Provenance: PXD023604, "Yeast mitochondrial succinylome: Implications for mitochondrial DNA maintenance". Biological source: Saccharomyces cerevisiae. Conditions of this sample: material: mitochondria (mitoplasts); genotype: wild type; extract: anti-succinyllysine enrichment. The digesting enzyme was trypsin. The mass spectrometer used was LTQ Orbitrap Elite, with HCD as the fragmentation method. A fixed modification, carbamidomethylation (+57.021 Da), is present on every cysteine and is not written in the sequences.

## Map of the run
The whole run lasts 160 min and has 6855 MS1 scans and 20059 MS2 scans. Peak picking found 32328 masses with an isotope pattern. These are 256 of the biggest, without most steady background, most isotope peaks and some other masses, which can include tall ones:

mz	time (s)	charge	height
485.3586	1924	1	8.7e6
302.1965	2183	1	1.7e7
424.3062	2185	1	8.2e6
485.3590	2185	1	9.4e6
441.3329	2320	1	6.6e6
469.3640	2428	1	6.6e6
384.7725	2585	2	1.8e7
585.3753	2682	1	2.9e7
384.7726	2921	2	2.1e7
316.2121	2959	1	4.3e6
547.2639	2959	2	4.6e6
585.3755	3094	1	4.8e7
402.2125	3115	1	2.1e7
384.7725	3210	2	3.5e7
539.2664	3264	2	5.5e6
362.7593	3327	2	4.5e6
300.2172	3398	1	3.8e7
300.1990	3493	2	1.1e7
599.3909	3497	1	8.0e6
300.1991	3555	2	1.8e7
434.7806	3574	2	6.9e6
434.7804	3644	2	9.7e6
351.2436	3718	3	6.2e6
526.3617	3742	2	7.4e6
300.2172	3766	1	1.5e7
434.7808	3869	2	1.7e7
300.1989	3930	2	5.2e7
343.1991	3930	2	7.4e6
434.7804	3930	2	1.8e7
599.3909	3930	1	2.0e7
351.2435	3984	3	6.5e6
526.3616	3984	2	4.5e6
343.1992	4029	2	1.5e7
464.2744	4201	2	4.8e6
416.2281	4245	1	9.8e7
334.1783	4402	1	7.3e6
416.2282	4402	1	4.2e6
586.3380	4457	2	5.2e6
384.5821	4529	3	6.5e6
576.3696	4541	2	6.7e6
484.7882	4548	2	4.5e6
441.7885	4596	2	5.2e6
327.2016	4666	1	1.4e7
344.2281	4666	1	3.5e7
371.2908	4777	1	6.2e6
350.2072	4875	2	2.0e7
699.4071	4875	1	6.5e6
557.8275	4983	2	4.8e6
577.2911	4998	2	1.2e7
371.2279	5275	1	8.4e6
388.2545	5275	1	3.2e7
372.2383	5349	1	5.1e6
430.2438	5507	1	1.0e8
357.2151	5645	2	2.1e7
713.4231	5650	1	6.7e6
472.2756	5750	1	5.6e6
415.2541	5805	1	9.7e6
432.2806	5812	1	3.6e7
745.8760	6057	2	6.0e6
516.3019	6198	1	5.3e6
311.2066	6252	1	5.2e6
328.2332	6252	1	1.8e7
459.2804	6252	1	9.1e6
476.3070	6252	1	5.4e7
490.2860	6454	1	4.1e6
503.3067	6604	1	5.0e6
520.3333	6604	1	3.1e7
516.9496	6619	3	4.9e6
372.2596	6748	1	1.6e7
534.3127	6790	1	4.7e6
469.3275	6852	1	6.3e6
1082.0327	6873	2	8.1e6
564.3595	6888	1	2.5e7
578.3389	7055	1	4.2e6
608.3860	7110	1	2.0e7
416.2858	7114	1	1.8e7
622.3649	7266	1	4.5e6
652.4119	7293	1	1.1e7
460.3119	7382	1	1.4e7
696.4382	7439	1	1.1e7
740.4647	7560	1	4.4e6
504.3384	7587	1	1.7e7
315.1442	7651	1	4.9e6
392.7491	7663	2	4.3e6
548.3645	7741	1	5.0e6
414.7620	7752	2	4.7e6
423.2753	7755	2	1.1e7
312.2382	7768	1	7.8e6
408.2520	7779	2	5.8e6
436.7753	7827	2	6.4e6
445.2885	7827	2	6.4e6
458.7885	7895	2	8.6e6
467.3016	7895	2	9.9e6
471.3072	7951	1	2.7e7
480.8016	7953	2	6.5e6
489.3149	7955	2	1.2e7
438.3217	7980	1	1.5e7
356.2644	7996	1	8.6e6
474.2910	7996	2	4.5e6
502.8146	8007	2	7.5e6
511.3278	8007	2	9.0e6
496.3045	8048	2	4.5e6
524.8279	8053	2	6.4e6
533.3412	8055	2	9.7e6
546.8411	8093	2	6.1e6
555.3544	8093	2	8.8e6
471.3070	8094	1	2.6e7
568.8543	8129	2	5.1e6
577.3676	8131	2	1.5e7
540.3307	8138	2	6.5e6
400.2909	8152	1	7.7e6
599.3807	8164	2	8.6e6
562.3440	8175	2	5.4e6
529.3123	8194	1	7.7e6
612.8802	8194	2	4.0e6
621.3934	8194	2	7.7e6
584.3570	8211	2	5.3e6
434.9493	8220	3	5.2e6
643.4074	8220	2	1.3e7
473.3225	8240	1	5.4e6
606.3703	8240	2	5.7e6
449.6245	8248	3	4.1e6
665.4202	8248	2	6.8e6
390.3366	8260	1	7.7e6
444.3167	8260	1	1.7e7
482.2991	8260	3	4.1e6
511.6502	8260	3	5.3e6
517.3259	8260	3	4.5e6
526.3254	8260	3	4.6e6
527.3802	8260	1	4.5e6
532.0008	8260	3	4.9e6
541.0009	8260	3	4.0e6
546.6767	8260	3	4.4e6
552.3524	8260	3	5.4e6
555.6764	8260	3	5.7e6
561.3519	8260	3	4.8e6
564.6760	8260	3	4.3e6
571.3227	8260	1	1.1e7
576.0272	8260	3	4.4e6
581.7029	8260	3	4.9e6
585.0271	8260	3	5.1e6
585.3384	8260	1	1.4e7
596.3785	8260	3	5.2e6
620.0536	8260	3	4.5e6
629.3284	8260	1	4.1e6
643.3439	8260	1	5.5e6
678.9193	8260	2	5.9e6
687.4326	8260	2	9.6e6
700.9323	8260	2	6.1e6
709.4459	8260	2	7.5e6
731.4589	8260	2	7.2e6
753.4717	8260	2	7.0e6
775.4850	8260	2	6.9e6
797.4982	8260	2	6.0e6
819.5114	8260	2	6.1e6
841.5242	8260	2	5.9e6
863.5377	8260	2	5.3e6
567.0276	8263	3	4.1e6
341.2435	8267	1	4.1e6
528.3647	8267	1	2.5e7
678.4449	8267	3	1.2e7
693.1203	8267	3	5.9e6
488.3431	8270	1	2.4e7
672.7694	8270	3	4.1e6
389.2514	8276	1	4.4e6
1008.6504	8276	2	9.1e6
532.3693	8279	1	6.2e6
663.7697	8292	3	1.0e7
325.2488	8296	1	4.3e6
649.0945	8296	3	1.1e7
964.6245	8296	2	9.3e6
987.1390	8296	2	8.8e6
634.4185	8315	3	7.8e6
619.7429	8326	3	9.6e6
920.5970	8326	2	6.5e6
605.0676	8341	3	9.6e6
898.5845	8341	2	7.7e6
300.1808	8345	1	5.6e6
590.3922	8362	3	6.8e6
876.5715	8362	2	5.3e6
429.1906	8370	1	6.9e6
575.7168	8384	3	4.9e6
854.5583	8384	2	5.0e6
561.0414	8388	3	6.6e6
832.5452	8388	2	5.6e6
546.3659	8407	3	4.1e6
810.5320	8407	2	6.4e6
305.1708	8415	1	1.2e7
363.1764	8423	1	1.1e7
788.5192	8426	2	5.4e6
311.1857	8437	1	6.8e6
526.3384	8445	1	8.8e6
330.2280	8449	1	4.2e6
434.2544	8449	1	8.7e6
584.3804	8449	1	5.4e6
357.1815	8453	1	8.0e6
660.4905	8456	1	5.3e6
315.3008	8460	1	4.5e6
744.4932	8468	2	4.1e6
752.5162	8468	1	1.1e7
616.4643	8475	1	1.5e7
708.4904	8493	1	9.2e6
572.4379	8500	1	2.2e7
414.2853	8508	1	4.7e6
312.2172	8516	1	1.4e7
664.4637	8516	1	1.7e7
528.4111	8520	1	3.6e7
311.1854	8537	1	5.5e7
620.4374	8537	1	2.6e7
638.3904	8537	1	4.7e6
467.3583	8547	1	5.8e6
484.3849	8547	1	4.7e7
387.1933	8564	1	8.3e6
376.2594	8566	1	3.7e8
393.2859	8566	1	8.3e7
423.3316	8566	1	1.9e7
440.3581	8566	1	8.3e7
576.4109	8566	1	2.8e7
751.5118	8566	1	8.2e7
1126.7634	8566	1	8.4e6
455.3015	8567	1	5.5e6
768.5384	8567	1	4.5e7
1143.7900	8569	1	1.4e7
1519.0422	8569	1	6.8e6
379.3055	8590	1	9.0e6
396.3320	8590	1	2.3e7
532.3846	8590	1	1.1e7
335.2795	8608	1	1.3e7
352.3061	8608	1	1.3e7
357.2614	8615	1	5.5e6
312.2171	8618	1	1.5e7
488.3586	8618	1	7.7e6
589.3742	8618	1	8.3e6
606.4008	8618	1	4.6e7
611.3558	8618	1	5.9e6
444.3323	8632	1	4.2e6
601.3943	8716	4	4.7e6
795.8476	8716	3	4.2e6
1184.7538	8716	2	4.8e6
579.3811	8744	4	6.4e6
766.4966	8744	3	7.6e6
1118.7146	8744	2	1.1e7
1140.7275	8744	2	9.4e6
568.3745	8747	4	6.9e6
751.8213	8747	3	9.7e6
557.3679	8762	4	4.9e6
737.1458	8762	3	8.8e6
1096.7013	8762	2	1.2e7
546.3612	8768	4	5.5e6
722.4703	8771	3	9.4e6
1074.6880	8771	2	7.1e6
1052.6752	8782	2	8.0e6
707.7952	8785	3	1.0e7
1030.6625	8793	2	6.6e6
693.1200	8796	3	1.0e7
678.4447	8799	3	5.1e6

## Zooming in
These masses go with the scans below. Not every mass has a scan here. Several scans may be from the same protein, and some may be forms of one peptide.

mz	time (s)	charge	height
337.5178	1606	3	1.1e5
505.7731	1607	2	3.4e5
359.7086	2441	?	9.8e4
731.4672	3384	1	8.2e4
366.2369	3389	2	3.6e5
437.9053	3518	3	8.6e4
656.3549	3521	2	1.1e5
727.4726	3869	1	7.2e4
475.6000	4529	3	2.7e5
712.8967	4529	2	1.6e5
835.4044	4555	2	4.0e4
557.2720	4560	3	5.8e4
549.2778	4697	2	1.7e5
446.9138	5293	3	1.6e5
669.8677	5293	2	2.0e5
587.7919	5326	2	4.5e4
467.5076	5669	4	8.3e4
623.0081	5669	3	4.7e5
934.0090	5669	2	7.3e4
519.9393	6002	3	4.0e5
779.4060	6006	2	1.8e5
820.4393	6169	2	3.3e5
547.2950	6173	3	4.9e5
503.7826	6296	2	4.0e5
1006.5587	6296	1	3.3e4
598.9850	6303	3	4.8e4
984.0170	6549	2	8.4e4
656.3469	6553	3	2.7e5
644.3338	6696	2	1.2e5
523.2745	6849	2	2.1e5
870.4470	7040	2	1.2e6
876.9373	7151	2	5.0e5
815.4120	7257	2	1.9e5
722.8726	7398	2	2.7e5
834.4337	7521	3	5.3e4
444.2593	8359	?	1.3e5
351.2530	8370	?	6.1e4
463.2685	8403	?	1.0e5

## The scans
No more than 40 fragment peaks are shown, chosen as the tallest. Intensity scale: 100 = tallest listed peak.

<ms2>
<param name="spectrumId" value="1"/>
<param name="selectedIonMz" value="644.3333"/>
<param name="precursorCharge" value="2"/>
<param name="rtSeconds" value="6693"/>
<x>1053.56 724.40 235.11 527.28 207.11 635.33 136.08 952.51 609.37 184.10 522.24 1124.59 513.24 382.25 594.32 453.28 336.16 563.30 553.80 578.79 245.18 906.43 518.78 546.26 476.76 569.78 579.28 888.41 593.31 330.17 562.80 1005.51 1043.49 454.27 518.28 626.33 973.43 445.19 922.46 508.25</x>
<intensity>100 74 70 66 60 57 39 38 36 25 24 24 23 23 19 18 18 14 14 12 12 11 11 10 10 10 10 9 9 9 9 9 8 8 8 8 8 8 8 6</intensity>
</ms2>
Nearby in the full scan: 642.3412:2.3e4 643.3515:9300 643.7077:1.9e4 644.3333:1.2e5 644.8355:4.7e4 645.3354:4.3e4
Annotation:
245.18	y2 +LL
382.25	y3 +H
453.28	y4 +A
609.37	y6 +GV
724.40	y7 +D
952.51	y8 +K[Succinyl]
476.76	y8(2+)
1053.56	y9 +T
527.28	y9(2+)
1124.59	y10 +A
562.80	y10(2+)
235.11	b2 +YA
336.16	b3 +T
906.43	b8
1043.49	b9 +H
522.24	b9(2+)
578.79	b10(2+) +L
518.28	y9-H2O(2+)
553.80	y10-H2O(2+)
546.26	b4-H2O
888.41	b8-H2O
513.24	b9-H2O(2+)
569.78	b10-H2O(2+)
207.11	a2
635.33	p-H2O(2+)
330.17	internal-TK[Succinyl]
445.19	internal-TK[Succinyl]D
136.08	immonium Y
First choice: YATK[Succinyl]DGVAHLL
Probability correct: 0.90

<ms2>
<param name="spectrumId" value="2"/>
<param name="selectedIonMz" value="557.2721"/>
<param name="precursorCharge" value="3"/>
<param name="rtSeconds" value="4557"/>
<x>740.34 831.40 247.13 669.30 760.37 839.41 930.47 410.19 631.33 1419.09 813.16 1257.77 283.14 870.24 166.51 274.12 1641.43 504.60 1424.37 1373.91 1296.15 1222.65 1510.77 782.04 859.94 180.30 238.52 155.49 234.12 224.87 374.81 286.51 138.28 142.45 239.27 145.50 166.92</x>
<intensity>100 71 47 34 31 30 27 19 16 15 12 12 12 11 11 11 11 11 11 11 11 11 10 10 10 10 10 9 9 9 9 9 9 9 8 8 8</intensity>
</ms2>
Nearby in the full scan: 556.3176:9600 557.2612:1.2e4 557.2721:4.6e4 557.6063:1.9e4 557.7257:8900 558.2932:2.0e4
Annotation:
631.33	y5
760.37	y6 +E
831.40	y7 +A
930.47	y8 +V
669.30	b5
740.34	b6 +A
839.41	b7 +V
First choice: ARYDYAVAEQCPVK
Probability correct: 0.90

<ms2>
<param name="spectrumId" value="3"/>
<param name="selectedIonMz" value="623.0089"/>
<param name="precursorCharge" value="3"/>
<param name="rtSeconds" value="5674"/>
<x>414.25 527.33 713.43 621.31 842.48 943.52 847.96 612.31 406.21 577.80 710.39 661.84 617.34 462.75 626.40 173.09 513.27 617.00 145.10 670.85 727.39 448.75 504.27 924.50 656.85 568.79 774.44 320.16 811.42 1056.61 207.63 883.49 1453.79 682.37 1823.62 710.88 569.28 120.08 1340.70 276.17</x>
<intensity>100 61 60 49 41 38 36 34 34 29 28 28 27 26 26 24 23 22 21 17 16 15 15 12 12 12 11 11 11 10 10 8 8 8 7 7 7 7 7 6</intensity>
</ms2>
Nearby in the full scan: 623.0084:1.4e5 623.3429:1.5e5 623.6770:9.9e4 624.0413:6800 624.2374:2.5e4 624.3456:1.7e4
Annotation:
414.25	y4
207.63	y4(2+)
527.33	y5 +L
626.40	y6 +V
713.43	y7 +S
842.48	y8 +E
943.52	y9 +T
1056.61	y10 +L
710.39	y13(2+) +PHE
774.44	y14(2+) +K
847.96	y15(2+) +F
883.49	y16(2+) +A
173.09	b2 +TA
320.16	b3 +F
682.37	b6 +KPH
811.42	b7 +E
406.21	b7(2+)
924.50	b8 +L
462.75	b8(2+)
513.27	b9(2+) +T
577.80	b10(2+) +E
621.31	b11(2+) +S
1340.70	b12 +V
670.85	b12(2+)
1453.79	b13 +L
727.39	b13(2+)
504.27	b9-H2O(2+)
568.79	b10-H2O(2+)
569.28	b10-NH3(2+)
612.31	b11-H2O(2+)
661.84	b12-H2O(2+)
145.10	a2
617.00	p-H2O(3+)
617.34	p-NH3(3+)
120.08	immonium F
First choice: TAFKPHELTESVLPAAR
Probability correct: 0.99

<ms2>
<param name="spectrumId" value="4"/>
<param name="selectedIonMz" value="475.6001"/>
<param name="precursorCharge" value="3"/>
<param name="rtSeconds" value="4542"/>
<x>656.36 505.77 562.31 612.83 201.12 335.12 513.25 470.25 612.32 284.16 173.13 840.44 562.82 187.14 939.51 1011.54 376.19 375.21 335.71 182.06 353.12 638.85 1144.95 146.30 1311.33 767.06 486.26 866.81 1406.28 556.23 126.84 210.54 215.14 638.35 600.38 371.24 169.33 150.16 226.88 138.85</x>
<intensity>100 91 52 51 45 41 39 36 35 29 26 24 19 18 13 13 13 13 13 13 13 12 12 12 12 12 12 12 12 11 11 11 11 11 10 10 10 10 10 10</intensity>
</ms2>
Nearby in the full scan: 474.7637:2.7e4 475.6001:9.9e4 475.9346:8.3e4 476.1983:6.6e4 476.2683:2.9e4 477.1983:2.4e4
Annotation:
376.19	y4
513.25	y5 +H
612.32	y6 +V
840.44	y7 +K[Succinyl]
939.51	y8 +V
470.25	y8(2+)
505.77	y9(2+) +A
562.31	y10(2+) +L
375.21	y10(3+)
612.83	y11(2+) +T
656.36	y12(2+) +S
201.12	b2 +IS
284.16	b3-H2O
173.13	a2
187.14	internal-TL-CO
215.14	internal-TL
First choice: ISTLAVK[Succinyl]VHGGSR
Probability correct: 0.99

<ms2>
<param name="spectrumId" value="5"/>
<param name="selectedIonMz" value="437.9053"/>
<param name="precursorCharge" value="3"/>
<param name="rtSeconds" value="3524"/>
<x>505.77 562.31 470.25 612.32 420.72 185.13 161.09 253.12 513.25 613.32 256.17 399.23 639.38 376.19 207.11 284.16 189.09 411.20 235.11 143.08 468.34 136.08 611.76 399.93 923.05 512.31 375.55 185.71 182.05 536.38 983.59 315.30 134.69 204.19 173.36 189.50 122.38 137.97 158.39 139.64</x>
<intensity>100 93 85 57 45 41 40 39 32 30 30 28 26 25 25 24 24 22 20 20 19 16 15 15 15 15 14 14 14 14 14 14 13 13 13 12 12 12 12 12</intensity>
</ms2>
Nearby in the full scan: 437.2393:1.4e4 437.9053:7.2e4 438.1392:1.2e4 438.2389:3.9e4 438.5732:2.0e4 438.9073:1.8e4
Relative to scan 4, the neutral mass is about 113.08 Da lighter. Shared peaks include scan 4's y4, y5, y6, y8(2+), y9(2+) and y10(2+).
Annotation:
376.19	y4
513.25	y5 +H
612.32	y6 +V
420.72	y7(2+) +K[Succinyl]
470.25	y8(2+) +V
505.77	y9(2+) +A
562.31	y10(2+) +L
189.09	b2 +ST
284.16	b3-H2O
161.09	a2
185.13	internal-LA
399.23	internal-AVK[Succinyl]
512.31	internal-LAVK[Succinyl]
First choice: STLAVK[Succinyl]VHGGSR
Probability correct: 0.90

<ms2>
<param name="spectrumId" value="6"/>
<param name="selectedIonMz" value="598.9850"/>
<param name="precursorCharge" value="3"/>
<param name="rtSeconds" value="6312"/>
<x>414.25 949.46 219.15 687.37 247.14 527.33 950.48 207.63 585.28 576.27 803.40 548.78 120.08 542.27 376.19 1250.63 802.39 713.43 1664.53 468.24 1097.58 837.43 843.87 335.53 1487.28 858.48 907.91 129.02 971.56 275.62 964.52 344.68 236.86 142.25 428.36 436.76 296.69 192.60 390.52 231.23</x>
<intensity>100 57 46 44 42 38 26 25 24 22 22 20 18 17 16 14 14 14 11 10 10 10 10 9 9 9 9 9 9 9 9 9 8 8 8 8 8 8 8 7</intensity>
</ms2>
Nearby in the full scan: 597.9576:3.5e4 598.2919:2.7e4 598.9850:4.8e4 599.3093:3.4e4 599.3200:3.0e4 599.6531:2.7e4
Annotation:
414.25	y4
207.63	y4(2+)
527.33	y5 +L
713.43	y7 +SV
376.19	b2 +FK[Succinyl]
585.28	b9(2+)
468.24	b7-H2O(2+)
576.27	b9-H2O(2+)
120.08	immonium F
First choice: FK[Succinyl]PHELTESVLPAAR
Probability correct: 0.40

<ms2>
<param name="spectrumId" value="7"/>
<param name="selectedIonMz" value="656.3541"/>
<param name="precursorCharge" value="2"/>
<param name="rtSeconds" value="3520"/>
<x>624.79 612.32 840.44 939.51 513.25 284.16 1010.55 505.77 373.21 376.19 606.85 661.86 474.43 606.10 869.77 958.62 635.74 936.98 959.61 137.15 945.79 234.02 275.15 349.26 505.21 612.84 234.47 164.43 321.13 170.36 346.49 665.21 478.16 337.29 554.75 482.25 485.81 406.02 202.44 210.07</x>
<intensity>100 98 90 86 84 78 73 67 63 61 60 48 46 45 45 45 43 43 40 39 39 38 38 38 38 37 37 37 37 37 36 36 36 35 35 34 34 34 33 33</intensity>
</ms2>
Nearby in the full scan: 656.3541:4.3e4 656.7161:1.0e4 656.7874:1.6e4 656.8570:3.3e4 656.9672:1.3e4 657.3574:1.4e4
Same neutral mass as scan 5, in a different charge state and at about the same time. The peaks in common include that scan's y4, y5, y6 and y9(2+).
Annotation:
376.19	y4
513.25	y5 +H
612.32	y6 +V
840.44	y7 +K[Succinyl]
939.51	y8 +V
1010.55	y9 +A
505.77	y9(2+)
612.84	y11(2+) +TL
373.21	b4
284.16	b3-H2O
First choice: STLAVK[Succinyl]VHGGSR
Probability correct: 0.90

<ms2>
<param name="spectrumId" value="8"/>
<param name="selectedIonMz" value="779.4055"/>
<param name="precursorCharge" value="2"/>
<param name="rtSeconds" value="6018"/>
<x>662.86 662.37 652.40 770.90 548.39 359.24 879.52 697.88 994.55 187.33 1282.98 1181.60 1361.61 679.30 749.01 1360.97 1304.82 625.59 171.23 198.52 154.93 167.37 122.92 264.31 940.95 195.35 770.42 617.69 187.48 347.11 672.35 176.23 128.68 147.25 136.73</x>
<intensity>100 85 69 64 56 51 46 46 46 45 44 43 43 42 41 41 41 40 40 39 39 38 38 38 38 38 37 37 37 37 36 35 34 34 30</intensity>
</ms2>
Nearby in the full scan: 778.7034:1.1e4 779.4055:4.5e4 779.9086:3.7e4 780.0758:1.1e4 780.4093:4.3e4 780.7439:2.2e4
Compared with scan 1, this peptide measures about 270.14 Da heavier. Shifted by that mass, divided by the ion's charge: scan 1's y3 to 652.40 (y5 here), y6 to 879.52 (y8 here), y7 to 994.55 (y9 here), y9(2+) to 662.37 (y11(2+) here), y10(2+) to 697.88 (y12(2+) here).
Annotation:
652.40	y5
879.52	y8 +GVA
994.55	y9 +D
662.37	y11(2+) +TK[Succinyl]
697.88	y12(2+) +A
679.30	b5
770.42	p-H2O(2+)
770.90	p-NH3(2+)
662.86	y11(2+) M+1
First choice: YATK[Succinyl]DGVAHLLNR
Probability correct: 0.90

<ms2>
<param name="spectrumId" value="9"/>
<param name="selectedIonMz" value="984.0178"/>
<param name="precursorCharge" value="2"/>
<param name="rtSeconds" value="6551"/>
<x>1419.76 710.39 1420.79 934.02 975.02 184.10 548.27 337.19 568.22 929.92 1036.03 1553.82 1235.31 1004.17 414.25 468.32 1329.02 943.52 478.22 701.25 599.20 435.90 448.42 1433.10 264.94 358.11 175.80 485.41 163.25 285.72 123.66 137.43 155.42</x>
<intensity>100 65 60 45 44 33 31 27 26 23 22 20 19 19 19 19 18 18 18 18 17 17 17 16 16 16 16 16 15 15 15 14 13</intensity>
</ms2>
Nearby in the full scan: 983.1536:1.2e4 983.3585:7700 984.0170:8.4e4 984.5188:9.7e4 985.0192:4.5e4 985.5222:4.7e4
Annotation:
414.25	y4
943.52	y9
1419.76	y13
710.39	y13(2+)
548.27	b4
975.02	p-H2O(2+)
First choice: TAFK[Succinyl]PHELTESVLPAAR
Probability correct: 0.40

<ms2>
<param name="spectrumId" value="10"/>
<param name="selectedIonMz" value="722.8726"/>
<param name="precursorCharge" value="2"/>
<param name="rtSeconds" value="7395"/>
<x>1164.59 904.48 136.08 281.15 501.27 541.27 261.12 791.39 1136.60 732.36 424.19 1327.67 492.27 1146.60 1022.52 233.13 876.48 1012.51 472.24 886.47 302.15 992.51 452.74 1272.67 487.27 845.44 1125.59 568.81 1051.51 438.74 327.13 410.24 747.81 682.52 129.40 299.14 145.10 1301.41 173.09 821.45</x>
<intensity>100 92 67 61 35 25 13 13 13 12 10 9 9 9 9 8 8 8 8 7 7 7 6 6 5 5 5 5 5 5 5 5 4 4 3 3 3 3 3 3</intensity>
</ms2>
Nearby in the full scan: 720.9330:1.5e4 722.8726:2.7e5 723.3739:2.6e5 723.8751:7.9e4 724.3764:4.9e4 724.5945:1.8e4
Annotation:
281.15	y2 +YV
541.27	y4 +PY
1012.51	y8
1125.59	y9 +L
1272.67	y10 +F
173.09	b2 +AT
791.39	b7
904.48	b8 +L
452.74	b8(2+)
501.27	b9(2+) +P
1164.59	b10 +Y
1327.67	b11 +Y
302.15	b3-H2O
886.47	b8-H2O
492.27	b9-H2O(2+)
1146.60	b10-H2O
145.10	a2
876.48	a8
1136.60	a10
233.13	internal-PY-CO
261.12	internal-PY
299.14	internal-YY-CO
327.13	internal-YY
424.19	internal-PYY
472.24	internal-LKDD
136.08	immonium Y
First choice: ATFLKDDLPYYV
Probability correct: 0.99

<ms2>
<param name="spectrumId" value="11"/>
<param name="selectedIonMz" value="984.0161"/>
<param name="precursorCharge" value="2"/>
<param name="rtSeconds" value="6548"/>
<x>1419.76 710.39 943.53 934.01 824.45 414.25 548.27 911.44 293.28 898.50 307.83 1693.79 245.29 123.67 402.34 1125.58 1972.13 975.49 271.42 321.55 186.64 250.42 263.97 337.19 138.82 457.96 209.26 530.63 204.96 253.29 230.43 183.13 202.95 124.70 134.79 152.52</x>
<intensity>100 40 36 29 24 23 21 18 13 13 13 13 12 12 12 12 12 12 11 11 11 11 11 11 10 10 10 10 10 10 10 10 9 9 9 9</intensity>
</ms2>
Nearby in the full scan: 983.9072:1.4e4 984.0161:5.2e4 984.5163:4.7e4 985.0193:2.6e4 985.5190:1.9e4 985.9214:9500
Compared with scan 3, the neutral mass is about 100.01 Da heavier. Shared peaks include that scan's y4, y9 and y13(2+). Moved by the same mass, divided by the ion's charge: that scan's b7 to 911.44, y14(2+) to 824.45.
Annotation:
414.25	y4
943.53	y9
1419.76	y13
710.39	y13(2+)
824.45	y14(2+) +K[Succinyl]
548.27	b4
911.44	b7 +PHE
1125.58	b9 +LT
975.49	p-NH3(2+)
First choice: TAFK[Succinyl]PHELTESVLPAAR
Probability correct: 0.90

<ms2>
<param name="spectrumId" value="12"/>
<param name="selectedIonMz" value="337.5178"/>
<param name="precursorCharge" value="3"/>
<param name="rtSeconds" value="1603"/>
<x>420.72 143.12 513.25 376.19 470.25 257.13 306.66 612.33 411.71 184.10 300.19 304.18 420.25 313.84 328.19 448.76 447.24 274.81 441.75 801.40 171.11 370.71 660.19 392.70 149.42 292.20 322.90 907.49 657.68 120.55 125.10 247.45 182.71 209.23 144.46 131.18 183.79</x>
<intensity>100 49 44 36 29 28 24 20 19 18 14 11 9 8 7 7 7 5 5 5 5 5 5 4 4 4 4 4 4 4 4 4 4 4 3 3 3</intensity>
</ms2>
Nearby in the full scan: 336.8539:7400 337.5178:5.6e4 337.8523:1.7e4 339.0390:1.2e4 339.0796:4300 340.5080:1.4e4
Compared with scan 7, the neutral mass is about 301.16 Da lighter. Shared peaks include that scan's y4, y5 and y6.
Annotation:
376.19	y4
513.25	y5 +H
257.13	y5(2+)
612.33	y6 +V
306.66	y6(2+)
420.72	y7(2+) +K[Succinyl]
470.25	y8(2+) +V
313.84	y8(3+)
171.11	b2 +AV
411.71	y7-H2O(2+)
143.12	a2
300.19	internal-VK[Succinyl]-CO
328.19	internal-VK[Succinyl]
First choice: AVK[Succinyl]VHGGSR
Probability correct: 0.90

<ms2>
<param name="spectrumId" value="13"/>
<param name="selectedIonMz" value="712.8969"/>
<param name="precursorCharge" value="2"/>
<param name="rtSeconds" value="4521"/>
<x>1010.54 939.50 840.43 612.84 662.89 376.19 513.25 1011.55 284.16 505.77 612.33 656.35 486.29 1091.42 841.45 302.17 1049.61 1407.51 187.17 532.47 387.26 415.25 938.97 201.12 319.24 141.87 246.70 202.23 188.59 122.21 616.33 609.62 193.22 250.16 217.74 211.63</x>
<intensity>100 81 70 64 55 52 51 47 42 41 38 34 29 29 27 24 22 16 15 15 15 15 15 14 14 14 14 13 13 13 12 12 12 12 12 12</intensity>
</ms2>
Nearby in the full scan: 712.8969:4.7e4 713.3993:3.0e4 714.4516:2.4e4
Same neutral mass as scan 4, at another charge and at about the same time. Recurring here: scan 4's y4, y5, y6, y7, y8, y9(2+), y11(2+) and y12(2+).
Annotation:
376.19	y4
513.25	y5 +H
612.33	y6 +V
840.43	y7 +K[Succinyl]
939.50	y8 +V
1010.54	y9 +A
505.77	y9(2+)
612.84	y11(2+) +TL
656.35	y12(2+) +S
201.12	b2 +IS
302.17	b3 +T
486.29	b5 +LA
284.16	b3-H2O
First choice: ISTLAVK[Succinyl]VHGGSR
Probability correct: 0.99

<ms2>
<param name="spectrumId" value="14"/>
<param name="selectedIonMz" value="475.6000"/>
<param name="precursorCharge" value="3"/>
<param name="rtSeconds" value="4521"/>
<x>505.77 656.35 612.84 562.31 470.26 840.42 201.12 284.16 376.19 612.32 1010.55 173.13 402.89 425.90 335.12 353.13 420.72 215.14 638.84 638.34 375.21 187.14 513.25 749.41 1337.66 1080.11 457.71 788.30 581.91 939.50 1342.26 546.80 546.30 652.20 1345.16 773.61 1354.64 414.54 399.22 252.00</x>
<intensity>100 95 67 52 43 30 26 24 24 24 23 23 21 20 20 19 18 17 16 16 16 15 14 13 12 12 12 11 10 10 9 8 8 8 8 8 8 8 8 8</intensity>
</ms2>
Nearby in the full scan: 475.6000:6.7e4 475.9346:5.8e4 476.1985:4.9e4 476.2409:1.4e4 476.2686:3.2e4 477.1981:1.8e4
Same precursor as scan 4 and at about the same time. The peaks in common include that scan's y7, y8, y8(2+), y9(2+), y10(2+), y10(3+), y11(2+) and y12(2+).
Annotation:
376.19	y4
513.25	y5 +H
612.32	y6 +V
840.42	y7 +K[Succinyl]
420.72	y7(2+)
939.50	y8 +V
470.26	y8(2+)
1010.55	y9 +A
505.77	y9(2+)
562.31	y10(2+) +L
375.21	y10(3+)
612.84	y11(2+) +T
656.35	y12(2+) +S
201.12	b2 +IS
284.16	b3-H2O
173.13	a2
187.14	internal-TL-CO
215.14	internal-TL
399.22	internal-AVK[Succinyl]
First choice: ISTLAVK[Succinyl]VHGGSR
Probability correct: 0.99

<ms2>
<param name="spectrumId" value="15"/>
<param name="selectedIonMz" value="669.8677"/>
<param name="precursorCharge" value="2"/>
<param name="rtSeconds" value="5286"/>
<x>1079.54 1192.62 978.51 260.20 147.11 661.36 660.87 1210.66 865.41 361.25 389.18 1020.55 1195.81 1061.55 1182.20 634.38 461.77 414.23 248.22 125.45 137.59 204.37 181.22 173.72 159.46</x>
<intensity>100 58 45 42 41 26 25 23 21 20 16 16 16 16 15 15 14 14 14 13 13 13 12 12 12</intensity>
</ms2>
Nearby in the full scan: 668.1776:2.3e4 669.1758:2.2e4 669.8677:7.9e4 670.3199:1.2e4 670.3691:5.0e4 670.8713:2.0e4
Annotation:
147.11	y1 +K
260.20	y2 +L
361.25	y3 +T
461.77	y7(2+)
865.41	b7
1079.54	b9 +IT
1192.62	b10 +L
1020.55	y8-NH3
660.87	p-H2O(2+)
661.36	p-NH3(2+)
First choice: STLDREYITLK
Probability correct: 0.85

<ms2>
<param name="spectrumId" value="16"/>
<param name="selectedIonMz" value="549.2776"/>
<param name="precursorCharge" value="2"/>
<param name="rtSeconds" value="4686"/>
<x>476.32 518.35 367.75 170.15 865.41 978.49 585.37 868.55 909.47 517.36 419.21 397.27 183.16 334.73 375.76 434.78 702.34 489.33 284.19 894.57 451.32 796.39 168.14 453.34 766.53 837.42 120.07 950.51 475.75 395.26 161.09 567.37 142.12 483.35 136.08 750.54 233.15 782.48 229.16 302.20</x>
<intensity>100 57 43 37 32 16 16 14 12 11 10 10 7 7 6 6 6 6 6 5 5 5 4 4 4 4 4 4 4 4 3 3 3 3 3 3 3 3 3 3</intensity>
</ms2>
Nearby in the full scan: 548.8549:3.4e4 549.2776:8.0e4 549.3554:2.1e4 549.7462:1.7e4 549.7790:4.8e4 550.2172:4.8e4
Annotation:
120.07	y1 +T
233.15	y2 +I
796.39	y6
909.47	y7 +L
702.34	b6
865.41	b7 +Y
978.49	b8 +I
161.09	a2
136.08	immonium Y
First choice: STLDREYIT
Probability correct: 0.98

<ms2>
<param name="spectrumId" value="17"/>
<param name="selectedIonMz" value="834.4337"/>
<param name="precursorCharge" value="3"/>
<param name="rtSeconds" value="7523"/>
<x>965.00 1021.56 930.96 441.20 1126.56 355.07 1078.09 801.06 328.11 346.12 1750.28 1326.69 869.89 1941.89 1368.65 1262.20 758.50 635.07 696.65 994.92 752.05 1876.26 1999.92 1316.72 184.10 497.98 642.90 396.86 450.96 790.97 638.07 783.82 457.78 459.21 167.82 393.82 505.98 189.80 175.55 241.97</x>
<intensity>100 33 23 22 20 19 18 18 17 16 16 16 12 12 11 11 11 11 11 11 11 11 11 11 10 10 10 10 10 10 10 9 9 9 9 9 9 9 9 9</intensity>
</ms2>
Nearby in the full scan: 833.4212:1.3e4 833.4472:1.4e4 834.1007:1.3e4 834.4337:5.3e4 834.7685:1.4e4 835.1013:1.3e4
Annotation:
965.00	y16(2+)
1021.56	y17(2+) +L
1078.09	y18(2+) +L
346.12	b3 +ESE
459.21	b4 +L
328.11	b3-H2O
441.20	b4-H2O
First choice: ESELLGGTFKSTLDREYITLK[Succinyl] isolated at M+1
Probability correct: 0.30
Runners-up: ESELLGGTFK[Succinyl]STLDREYITLK isolated at M+1 0.10

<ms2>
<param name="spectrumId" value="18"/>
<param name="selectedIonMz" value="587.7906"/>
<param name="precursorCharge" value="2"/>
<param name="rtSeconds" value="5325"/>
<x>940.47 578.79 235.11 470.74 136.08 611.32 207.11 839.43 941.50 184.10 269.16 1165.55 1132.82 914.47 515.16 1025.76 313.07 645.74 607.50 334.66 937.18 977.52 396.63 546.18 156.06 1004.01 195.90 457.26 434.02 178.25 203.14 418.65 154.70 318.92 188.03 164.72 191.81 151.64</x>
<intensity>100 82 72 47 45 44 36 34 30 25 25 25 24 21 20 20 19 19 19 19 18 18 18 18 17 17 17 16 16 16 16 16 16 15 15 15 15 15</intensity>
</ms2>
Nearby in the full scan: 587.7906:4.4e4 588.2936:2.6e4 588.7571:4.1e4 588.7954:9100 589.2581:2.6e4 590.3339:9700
Annotation:
269.16	y2 +HL
611.32	y6
839.43	y7 +K[Succinyl]
940.47	y8 +T
470.74	y8(2+)
235.11	b2 +YA
207.11	a2
578.79	p-H2O(2+)
136.08	immonium Y
First choice: YATK[Succinyl]DGVAHL
Probability correct: 0.40

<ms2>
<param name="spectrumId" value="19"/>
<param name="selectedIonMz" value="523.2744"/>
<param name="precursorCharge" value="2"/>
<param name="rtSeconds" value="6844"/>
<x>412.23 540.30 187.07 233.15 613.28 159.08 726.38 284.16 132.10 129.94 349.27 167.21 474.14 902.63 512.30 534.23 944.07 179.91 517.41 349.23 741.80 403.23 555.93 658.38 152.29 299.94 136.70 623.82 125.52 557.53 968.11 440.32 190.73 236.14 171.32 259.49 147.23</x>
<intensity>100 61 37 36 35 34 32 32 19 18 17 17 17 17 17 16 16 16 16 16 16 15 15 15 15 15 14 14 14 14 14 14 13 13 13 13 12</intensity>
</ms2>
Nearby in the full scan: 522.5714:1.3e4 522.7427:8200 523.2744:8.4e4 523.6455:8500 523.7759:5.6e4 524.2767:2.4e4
Annotation:
132.10	y1 +L
233.15	y2 +T
187.07	b2 +DA
613.28	b5 +PTK[Succinyl]
726.38	b6 +I
159.08	a2
540.30	internal-PTK[Succinyl]I
First choice: DAPTK[Succinyl]ISTL
Probability correct: 0.90

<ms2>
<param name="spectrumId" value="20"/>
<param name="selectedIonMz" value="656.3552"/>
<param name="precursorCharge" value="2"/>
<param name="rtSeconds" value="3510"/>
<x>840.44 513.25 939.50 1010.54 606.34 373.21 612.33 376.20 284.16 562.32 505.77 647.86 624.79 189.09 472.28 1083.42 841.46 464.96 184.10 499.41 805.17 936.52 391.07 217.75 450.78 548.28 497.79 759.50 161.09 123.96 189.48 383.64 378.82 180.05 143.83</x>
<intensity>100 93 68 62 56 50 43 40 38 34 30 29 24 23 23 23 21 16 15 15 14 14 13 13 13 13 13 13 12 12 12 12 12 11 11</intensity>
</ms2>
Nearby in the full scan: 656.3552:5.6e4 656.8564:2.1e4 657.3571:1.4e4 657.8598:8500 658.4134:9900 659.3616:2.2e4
The same neutral mass as scan 5, at another charge and at about the same time. The peaks in common include scan 5's b2, y4, y5, y6, y9(2+) and y10(2+).
Annotation:
376.20	y4
513.25	y5 +H
612.33	y6 +V
840.44	y7 +K[Succinyl]
939.50	y8 +V
1010.54	y9 +A
505.77	y9(2+)
562.32	y10(2+) +L
189.09	b2 +ST
373.21	b4 +LA
472.28	b5 +V
936.52	b8 +K[Succinyl]VH
284.16	b3-H2O
161.09	a2
First choice: STLAVK[Succinyl]VHGGSR
Probability correct: 0.90

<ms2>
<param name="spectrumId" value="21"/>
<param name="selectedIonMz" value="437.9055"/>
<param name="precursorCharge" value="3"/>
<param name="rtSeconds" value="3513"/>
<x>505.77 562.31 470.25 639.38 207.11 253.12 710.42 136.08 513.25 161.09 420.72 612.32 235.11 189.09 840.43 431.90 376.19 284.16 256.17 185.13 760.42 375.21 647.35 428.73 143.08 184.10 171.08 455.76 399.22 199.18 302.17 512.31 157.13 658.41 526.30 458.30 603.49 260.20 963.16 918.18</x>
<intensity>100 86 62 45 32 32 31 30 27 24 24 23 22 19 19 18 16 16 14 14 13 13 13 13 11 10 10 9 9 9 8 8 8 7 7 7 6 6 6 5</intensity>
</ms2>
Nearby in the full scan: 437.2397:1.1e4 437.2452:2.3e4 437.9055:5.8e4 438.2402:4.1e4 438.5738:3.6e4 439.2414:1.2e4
The same precursor as scan 5 and at about the same time. Recurring here: scan 5's b2, y4, y5, y6, y7(2+), y8(2+), y9(2+) and y10(2+).
Annotation:
376.19	y4
513.25	y5 +H
612.32	y6 +V
840.43	y7 +K[Succinyl]
420.72	y7(2+)
470.25	y8(2+) +V
505.77	y9(2+) +A
562.31	y10(2+) +L
375.21	y10(3+)
189.09	b2 +ST
302.17	b3 +L
171.08	b2-H2O
284.16	b3-H2O
161.09	a2
431.90	p-H2O(3+)
157.13	internal-LA-CO
185.13	internal-LA
399.22	internal-AVK[Succinyl]
512.31	internal-LAVK[Succinyl]
First choice: STLAVK[Succinyl]VHGGSR
Probability correct: 0.90

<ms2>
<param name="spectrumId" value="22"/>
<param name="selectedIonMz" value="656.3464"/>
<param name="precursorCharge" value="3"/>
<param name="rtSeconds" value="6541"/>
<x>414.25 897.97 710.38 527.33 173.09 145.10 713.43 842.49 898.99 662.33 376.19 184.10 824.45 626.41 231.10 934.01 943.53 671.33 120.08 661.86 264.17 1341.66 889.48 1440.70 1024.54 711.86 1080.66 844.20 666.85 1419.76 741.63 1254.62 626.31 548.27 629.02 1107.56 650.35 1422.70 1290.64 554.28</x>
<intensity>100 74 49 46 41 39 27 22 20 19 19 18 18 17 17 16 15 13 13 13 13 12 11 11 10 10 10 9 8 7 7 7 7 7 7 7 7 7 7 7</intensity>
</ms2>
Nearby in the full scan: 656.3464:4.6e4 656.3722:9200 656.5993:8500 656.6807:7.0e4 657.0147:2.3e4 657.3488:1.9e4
Same neutral mass as scan 11, at another charge and at about the same time. Recurring here: scan 11's b4, y4, y9, y13, y13(2+) and y14(2+).
Annotation:
414.25	y4
527.33	y5 +L
264.17	y5(2+)
626.41	y6 +V
713.43	y7 +S
943.53	y9 +TE
661.86	y12(2+) +HEL
1419.76	y13 +P
710.38	y13(2+)
824.45	y14(2+) +K[Succinyl]
897.97	y15(2+) +F
173.09	b2 +TA
548.27	b4 +FK[Succinyl]
1254.62	b10
671.33	b11(2+) +S
1440.70	b12 +V
889.48	y15-NH3(2+)
1107.56	b9-H2O
554.28	b9-H2O(2+)
662.33	b11-H2O(2+)
1422.70	b12-H2O
711.86	b12-H2O(2+)
145.10	a2
650.35	p-H2O(3+)
231.10	internal-TE
376.19	internal-FK[Succinyl]
120.08	immonium F
First choice: TAFK[Succinyl]PHELTESVLPAAR
Probability correct: 0.99

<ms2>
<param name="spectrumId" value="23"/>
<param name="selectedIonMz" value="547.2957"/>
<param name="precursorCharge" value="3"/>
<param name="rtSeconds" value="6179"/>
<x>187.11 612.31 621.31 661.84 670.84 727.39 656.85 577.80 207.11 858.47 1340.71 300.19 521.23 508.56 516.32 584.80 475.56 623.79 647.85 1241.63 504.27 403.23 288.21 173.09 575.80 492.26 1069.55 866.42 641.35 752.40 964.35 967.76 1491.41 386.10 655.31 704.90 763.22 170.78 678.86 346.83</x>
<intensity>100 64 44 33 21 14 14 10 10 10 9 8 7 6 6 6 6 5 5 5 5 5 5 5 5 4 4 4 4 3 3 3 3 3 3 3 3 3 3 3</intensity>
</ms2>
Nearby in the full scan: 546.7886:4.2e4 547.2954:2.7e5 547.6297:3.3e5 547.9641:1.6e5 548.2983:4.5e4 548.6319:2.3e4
Against scan 3, this peptide measures about 227.14 Da lighter. Recurring here: that scan's b2, b10(2+), b11(2+), b12(2+) and b13(2+). Moved by the same mass: that scan's y4 to 187.11 (y2 here), y5 to 300.19 (y3 here).
Annotation:
187.11	y2 +PA
300.19	y3 +L
173.09	b2 +TA
577.80	b10(2+)
621.31	b11(2+) +S
670.84	b12(2+) +V
727.39	b13(2+) +L
504.27	b9-H2O(2+)
612.31	b11-H2O(2+)
661.84	b12-H2O(2+)
492.26	internal-KPHE
First choice: TAFKPHELTESVLPA
Probability correct: 0.85

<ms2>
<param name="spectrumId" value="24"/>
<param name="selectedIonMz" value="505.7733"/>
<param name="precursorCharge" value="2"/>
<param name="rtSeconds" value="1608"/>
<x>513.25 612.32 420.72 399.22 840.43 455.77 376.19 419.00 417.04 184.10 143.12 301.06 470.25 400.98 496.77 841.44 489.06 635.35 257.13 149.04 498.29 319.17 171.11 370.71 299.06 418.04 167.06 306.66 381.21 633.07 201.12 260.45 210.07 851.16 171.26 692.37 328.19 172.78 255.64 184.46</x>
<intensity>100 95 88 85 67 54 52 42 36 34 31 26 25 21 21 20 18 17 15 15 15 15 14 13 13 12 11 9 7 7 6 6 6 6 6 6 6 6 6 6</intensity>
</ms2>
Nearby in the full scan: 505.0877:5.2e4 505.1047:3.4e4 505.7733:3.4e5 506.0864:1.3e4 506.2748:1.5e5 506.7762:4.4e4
Same neutral mass as scan 12, in a different charge state and at about the same time. Shared peaks include scan 12's b2, y4, y5, y5(2+), y6, y6(2+), y7(2+) and y8(2+).
Annotation:
319.17	y3 +GSR
376.19	y4 +G
513.25	y5 +H
257.13	y5(2+)
612.32	y6 +V
306.66	y6(2+)
840.43	y7 +K[Succinyl]
420.72	y7(2+)
470.25	y8(2+) +V
171.11	b2 +AV
399.22	b3 +K[Succinyl]
498.29	b4 +V
635.35	b5 +H
692.37	b6 +G
381.21	b3-H2O
143.12	a2
496.77	p-H2O(2+)
328.19	internal-VK[Succinyl]
First choice: AVK[Succinyl]VHGGSR
Probability correct: 0.90

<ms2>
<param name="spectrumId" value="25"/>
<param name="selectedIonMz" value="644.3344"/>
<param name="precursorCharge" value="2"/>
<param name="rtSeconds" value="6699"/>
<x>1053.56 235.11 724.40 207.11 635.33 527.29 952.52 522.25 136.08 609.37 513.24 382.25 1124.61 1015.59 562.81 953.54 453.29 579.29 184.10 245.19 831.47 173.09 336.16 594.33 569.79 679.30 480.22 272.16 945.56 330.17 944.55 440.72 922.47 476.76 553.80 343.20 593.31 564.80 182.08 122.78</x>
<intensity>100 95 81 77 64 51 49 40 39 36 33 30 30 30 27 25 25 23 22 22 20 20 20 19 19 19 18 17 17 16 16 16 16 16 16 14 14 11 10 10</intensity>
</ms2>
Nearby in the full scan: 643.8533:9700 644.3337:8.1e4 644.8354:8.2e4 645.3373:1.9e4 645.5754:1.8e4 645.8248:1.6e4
The same precursor as scan 1 and at about the same time. Recurring here: that scan's y6, y7, y8, y8(2+), y9, y9(2+), y10 and y10(2+).
Annotation:
245.19	y2 +LL
382.25	y3 +H
453.29	y4 +A
609.37	y6 +GV
724.40	y7 +D
952.52	y8 +K[Succinyl]
476.76	y8(2+)
1053.56	y9 +T
527.29	y9(2+)
1124.61	y10 +A
562.81	y10(2+)
235.11	b2 +YA
336.16	b3 +T
679.30	b5 +K[Succinyl]D
522.25	b9(2+)
553.80	y10-H2O(2+)
513.24	b9-H2O(2+)
569.79	b10-H2O(2+)
207.11	a2
635.33	p-H2O(2+)
173.09	internal-AT
330.17	internal-TK[Succinyl]
136.08	immonium Y
First choice: YATK[Succinyl]DGVAHLL
Probability correct: 0.90

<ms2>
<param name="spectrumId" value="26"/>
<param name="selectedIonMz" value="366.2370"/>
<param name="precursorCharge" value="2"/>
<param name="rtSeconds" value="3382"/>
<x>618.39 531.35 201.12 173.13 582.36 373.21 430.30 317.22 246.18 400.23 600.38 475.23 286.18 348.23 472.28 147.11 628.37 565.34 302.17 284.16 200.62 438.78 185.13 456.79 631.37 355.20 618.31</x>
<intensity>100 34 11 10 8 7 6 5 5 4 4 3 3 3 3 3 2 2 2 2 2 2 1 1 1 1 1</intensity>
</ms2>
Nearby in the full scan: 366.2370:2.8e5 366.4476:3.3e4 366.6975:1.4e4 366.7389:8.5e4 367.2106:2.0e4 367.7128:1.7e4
Compared with scan 13, this peptide measures about 693.32 Da lighter. Recurring here: that scan's b2 and b3. Shifted by that mass: that scan's y7 to 147.11 (y1 here), y8 to 246.18 (y2 here), y9 to 317.22 (y3 here).
Annotation:
147.11	y1 +K
246.18	y2 +V
317.22	y3 +A
430.30	y4 +L
531.35	y5 +T
618.39	y6 +S
201.12	b2 +IS
302.17	b3 +T
600.38	y6-H2O
284.16	b3-H2O
173.13	a2
185.13	internal-LA
286.18	internal-TLA
373.21	internal-STLA
First choice: ISTLAVK
Probability correct: 0.99

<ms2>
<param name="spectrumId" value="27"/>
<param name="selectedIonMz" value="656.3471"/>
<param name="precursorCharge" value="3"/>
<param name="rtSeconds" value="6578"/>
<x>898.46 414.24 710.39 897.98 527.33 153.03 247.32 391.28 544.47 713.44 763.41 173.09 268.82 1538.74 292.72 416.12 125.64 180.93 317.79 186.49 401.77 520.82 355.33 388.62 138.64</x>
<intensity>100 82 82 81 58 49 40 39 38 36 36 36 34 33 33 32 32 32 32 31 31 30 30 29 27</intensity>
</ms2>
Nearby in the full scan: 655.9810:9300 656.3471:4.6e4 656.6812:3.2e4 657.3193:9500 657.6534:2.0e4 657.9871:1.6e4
Same precursor as scan 22. Shared peaks include scan 22's b2, y4, y5, y7, y13(2+) and y15(2+).
Annotation:
414.24	y4
527.33	y5 +L
713.44	y7 +SV
710.39	y13(2+)
897.98	y15(2+) +FK[Succinyl]
173.09	b2 +TA
First choice: TAFK[Succinyl]PHELTESVLPAAR
Probability correct: 0.90

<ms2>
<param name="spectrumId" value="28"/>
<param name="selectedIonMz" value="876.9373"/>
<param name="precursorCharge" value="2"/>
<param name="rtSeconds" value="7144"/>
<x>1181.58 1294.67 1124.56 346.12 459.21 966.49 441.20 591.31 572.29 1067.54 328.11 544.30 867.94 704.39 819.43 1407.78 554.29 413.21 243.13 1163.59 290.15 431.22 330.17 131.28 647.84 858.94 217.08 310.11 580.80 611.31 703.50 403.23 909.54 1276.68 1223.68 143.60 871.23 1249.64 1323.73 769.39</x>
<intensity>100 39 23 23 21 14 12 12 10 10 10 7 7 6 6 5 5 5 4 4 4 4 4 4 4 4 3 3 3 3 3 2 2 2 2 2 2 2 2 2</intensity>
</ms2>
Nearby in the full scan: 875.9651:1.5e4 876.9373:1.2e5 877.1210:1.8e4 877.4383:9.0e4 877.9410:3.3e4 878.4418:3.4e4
Annotation:
290.15	y2 +DR
403.23	y3 +L
591.31	y5 +ST
819.43	y6 +K[Succinyl]
966.49	y7 +F
1067.54	y8 +T
1124.56	y9 +G
1181.58	y10 +G
1294.67	y11 +L
647.84	y11(2+)
704.39	y12(2+) +L
217.08	b2 +ES
346.12	b3 +E
459.21	b4 +L
572.29	b5 +L
1163.59	y10-H2O
1276.68	y11-H2O
328.11	b3-H2O
441.20	b4-H2O
554.29	b5-H2O
611.31	b6-H2O
431.22	a4
544.30	a5
867.94	p-H2O(2+)
243.13	internal-EL
330.17	internal-SEL
First choice: ESELLGGTFK[Succinyl]STLDR
Probability correct: 0.99

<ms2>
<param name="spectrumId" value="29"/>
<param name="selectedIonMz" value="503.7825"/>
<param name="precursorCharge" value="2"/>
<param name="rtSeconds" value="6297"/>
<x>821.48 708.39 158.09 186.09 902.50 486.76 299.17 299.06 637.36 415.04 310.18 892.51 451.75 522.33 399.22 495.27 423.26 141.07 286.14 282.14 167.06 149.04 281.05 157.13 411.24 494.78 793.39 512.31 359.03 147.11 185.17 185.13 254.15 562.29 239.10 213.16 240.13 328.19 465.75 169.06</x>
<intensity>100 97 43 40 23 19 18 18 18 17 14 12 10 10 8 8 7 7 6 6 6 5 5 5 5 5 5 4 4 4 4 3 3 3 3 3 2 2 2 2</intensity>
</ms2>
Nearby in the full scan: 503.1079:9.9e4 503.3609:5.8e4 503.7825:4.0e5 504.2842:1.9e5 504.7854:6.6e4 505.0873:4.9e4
Annotation:
147.11	y1 +K
310.18	y2 +Y
423.26	y3 +L
522.33	y4 +V
637.36	y5 +D
708.39	y6 +A
821.48	y7 +L
411.24	y7(2+)
892.51	y8 +A
186.09	b2 +NA
299.17	b3 +L
169.06	b2-NH3
282.14	b3-NH3
158.09	a2
494.78	p-H2O(2+)
495.27	p-NH3(2+)
157.13	internal-AL-CO
185.13	internal-AL
185.17	internal-VL-CO
213.16	internal-VL
286.14	internal-ADV
328.19	internal-DVL
399.22	internal-LADV
First choice: NALADVLYK
Probability correct: 0.99

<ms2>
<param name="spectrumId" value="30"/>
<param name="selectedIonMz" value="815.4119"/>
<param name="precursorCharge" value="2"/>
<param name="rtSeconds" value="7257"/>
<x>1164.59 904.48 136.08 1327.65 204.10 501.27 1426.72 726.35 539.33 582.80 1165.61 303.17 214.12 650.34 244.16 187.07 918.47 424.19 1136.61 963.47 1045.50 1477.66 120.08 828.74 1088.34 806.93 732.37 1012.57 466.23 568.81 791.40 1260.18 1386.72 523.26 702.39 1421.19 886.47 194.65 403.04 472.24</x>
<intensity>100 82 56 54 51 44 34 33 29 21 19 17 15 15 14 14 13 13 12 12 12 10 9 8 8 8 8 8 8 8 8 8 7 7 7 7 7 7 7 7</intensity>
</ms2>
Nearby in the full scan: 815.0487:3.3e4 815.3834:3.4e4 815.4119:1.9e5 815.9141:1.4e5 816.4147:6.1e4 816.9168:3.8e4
Compared with scan 10, the neutral mass is about 185.08 Da heavier. Shared peaks include scan 10's b7, b8, b9(2+), b10 and b11. Moved by the same mass: that scan's y2 to 466.23 (y4 here), y4 to 726.35 (y6 here).
Annotation:
204.10	y2 +NA
303.17	y3 +V
466.23	y4 +Y
726.35	y6 +PY
791.40	b7
904.48	b8 +L
501.27	b9(2+) +P
1164.59	b10 +Y
582.80	b10(2+)
1327.65	b11 +Y
1426.72	b12 +V
187.07	y2-NH3
886.47	b8-H2O
214.12	internal-VN
424.19	internal-PYY
472.24	internal-LKDD
523.26	internal-PYYV
120.08	immonium F
136.08	immonium Y
First choice: ATFLKDDLPYYVNA
Probability correct: 0.90

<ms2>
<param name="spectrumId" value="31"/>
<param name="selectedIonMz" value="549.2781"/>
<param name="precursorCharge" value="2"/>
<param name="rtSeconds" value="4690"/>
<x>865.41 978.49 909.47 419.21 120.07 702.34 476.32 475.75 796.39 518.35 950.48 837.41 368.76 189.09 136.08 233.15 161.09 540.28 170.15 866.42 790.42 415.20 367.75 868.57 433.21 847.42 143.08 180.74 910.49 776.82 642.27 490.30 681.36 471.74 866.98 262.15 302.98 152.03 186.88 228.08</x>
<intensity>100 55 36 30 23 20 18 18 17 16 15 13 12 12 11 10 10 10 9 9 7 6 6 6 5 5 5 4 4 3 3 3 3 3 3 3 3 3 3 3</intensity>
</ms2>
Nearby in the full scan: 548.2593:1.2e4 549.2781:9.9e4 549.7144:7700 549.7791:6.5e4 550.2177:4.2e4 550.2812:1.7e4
The same precursor as scan 16 and at about the same time. Shared peaks include scan 16's b6, b7, b8, y1, y2, y6 and y7.
Annotation:
120.07	y1 +T
233.15	y2 +I
681.36	y5 +REY
796.39	y6 +D
909.47	y7 +L
189.09	b2 +ST
702.34	b6
865.41	b7 +Y
433.21	b7(2+)
978.49	b8 +I
161.09	a2
837.41	a7
540.28	p-H2O(2+)
136.08	immonium Y
First choice: STLDREYIT
Probability correct: 0.99

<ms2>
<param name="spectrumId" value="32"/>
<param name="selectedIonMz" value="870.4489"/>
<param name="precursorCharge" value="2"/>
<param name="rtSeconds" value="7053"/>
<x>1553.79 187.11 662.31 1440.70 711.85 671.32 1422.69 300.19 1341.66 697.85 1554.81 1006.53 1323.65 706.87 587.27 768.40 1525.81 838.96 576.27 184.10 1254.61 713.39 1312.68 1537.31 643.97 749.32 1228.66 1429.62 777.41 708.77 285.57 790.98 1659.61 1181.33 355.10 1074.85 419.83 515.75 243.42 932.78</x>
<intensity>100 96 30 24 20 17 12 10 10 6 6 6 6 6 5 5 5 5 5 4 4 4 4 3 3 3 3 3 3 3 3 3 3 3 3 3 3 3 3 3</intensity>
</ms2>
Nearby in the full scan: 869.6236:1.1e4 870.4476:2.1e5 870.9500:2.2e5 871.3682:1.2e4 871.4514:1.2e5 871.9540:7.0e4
Annotation:
187.11	y2 +PA
300.19	y3 +L
671.32	b11(2+)
1440.70	b12 +V
1553.79	b13 +L
662.31	b11-H2O(2+)
1422.69	b12-H2O
711.85	b12-H2O(2+)
First choice: TAFK[Succinyl]PHELTESVLPA
Probability correct: 0.40

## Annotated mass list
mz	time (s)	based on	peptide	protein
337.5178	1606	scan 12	AVK[Succinyl]VHGGSR	QCR2
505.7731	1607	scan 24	AVK[Succinyl]VHGGSR	QCR2
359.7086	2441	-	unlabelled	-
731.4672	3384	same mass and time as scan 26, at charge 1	ISTLAVK	QCR2
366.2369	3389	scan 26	ISTLAVK	QCR2
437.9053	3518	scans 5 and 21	STLAVK[Succinyl]VHGGSR	QCR2
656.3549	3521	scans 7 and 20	STLAVK[Succinyl]VHGGSR	QCR2
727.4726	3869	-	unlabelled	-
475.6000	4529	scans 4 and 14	ISTLAVK[Succinyl]VHGGSR	QCR2
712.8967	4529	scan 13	ISTLAVK[Succinyl]VHGGSR	QCR2
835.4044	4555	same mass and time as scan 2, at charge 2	ARYDYAVAEQCPVK	QCR2
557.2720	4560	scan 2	ARYDYAVAEQCPVK	QCR2
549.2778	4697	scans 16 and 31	STLDREYIT	QCR2
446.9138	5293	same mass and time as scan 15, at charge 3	STLDREYITLK	QCR2
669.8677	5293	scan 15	STLDREYITLK	QCR2
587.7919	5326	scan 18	YATK[Succinyl]DGVAHL (only a guess)	QCR2, if the peptide is right
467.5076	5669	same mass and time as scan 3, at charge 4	TAFKPHELTESVLPAAR	QCR2
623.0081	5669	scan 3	TAFKPHELTESVLPAAR	QCR2
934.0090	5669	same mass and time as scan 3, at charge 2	TAFKPHELTESVLPAAR	QCR2
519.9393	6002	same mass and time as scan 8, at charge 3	YATK[Succinyl]DGVAHLLNR	QCR2
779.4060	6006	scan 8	YATK[Succinyl]DGVAHLLNR	QCR2
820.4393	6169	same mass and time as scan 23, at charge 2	TAFKPHELTESVLPA	QCR2
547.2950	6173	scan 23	TAFKPHELTESVLPA	QCR2
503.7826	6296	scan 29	NALADVLYK	QCR2
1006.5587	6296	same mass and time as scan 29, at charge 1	NALADVLYK	QCR2
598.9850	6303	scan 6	FK[Succinyl]PHELTESVLPAAR (only a guess)	QCR2, if the peptide is right
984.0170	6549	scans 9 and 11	TAFK[Succinyl]PHELTESVLPAAR	QCR2
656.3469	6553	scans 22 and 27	TAFK[Succinyl]PHELTESVLPAAR	QCR2
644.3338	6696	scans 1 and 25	YATK[Succinyl]DGVAHLL	QCR2
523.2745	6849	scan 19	DAPTK[Succinyl]ISTL	QCR2
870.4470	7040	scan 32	TAFK[Succinyl]PHELTESVLPA (only a guess)	QCR2, if the peptide is right
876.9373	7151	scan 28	ESELLGGTFK[Succinyl]STLDR	QCR2
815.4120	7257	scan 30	ATFLKDDLPYYVNA	QCR2
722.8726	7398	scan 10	ATFLKDDLPYYV	QCR2
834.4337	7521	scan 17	ESELLGGTFKSTLDREYITLK[Succinyl] isolated at M+1 (only a guess)	QCR2, if the peptide is right
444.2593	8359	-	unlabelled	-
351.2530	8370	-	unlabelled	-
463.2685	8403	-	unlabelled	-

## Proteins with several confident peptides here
- Scans 1, 2, 3, 4, 5, 7, 8, 10, 11, 12, 13, 14, 15, 16, 19, 20, 21, 22, 23, 24, 25, 26, 27, 28, 29, 30 and 31: 16 peptides of Cytochrome b-c1 complex subunit 2, mitochondrial (QCR2, P07257). These scans cover residues 23-53 and 70-140 of its 368 residues. Scans 6, 9, 17, 18 and 32 may belong here too.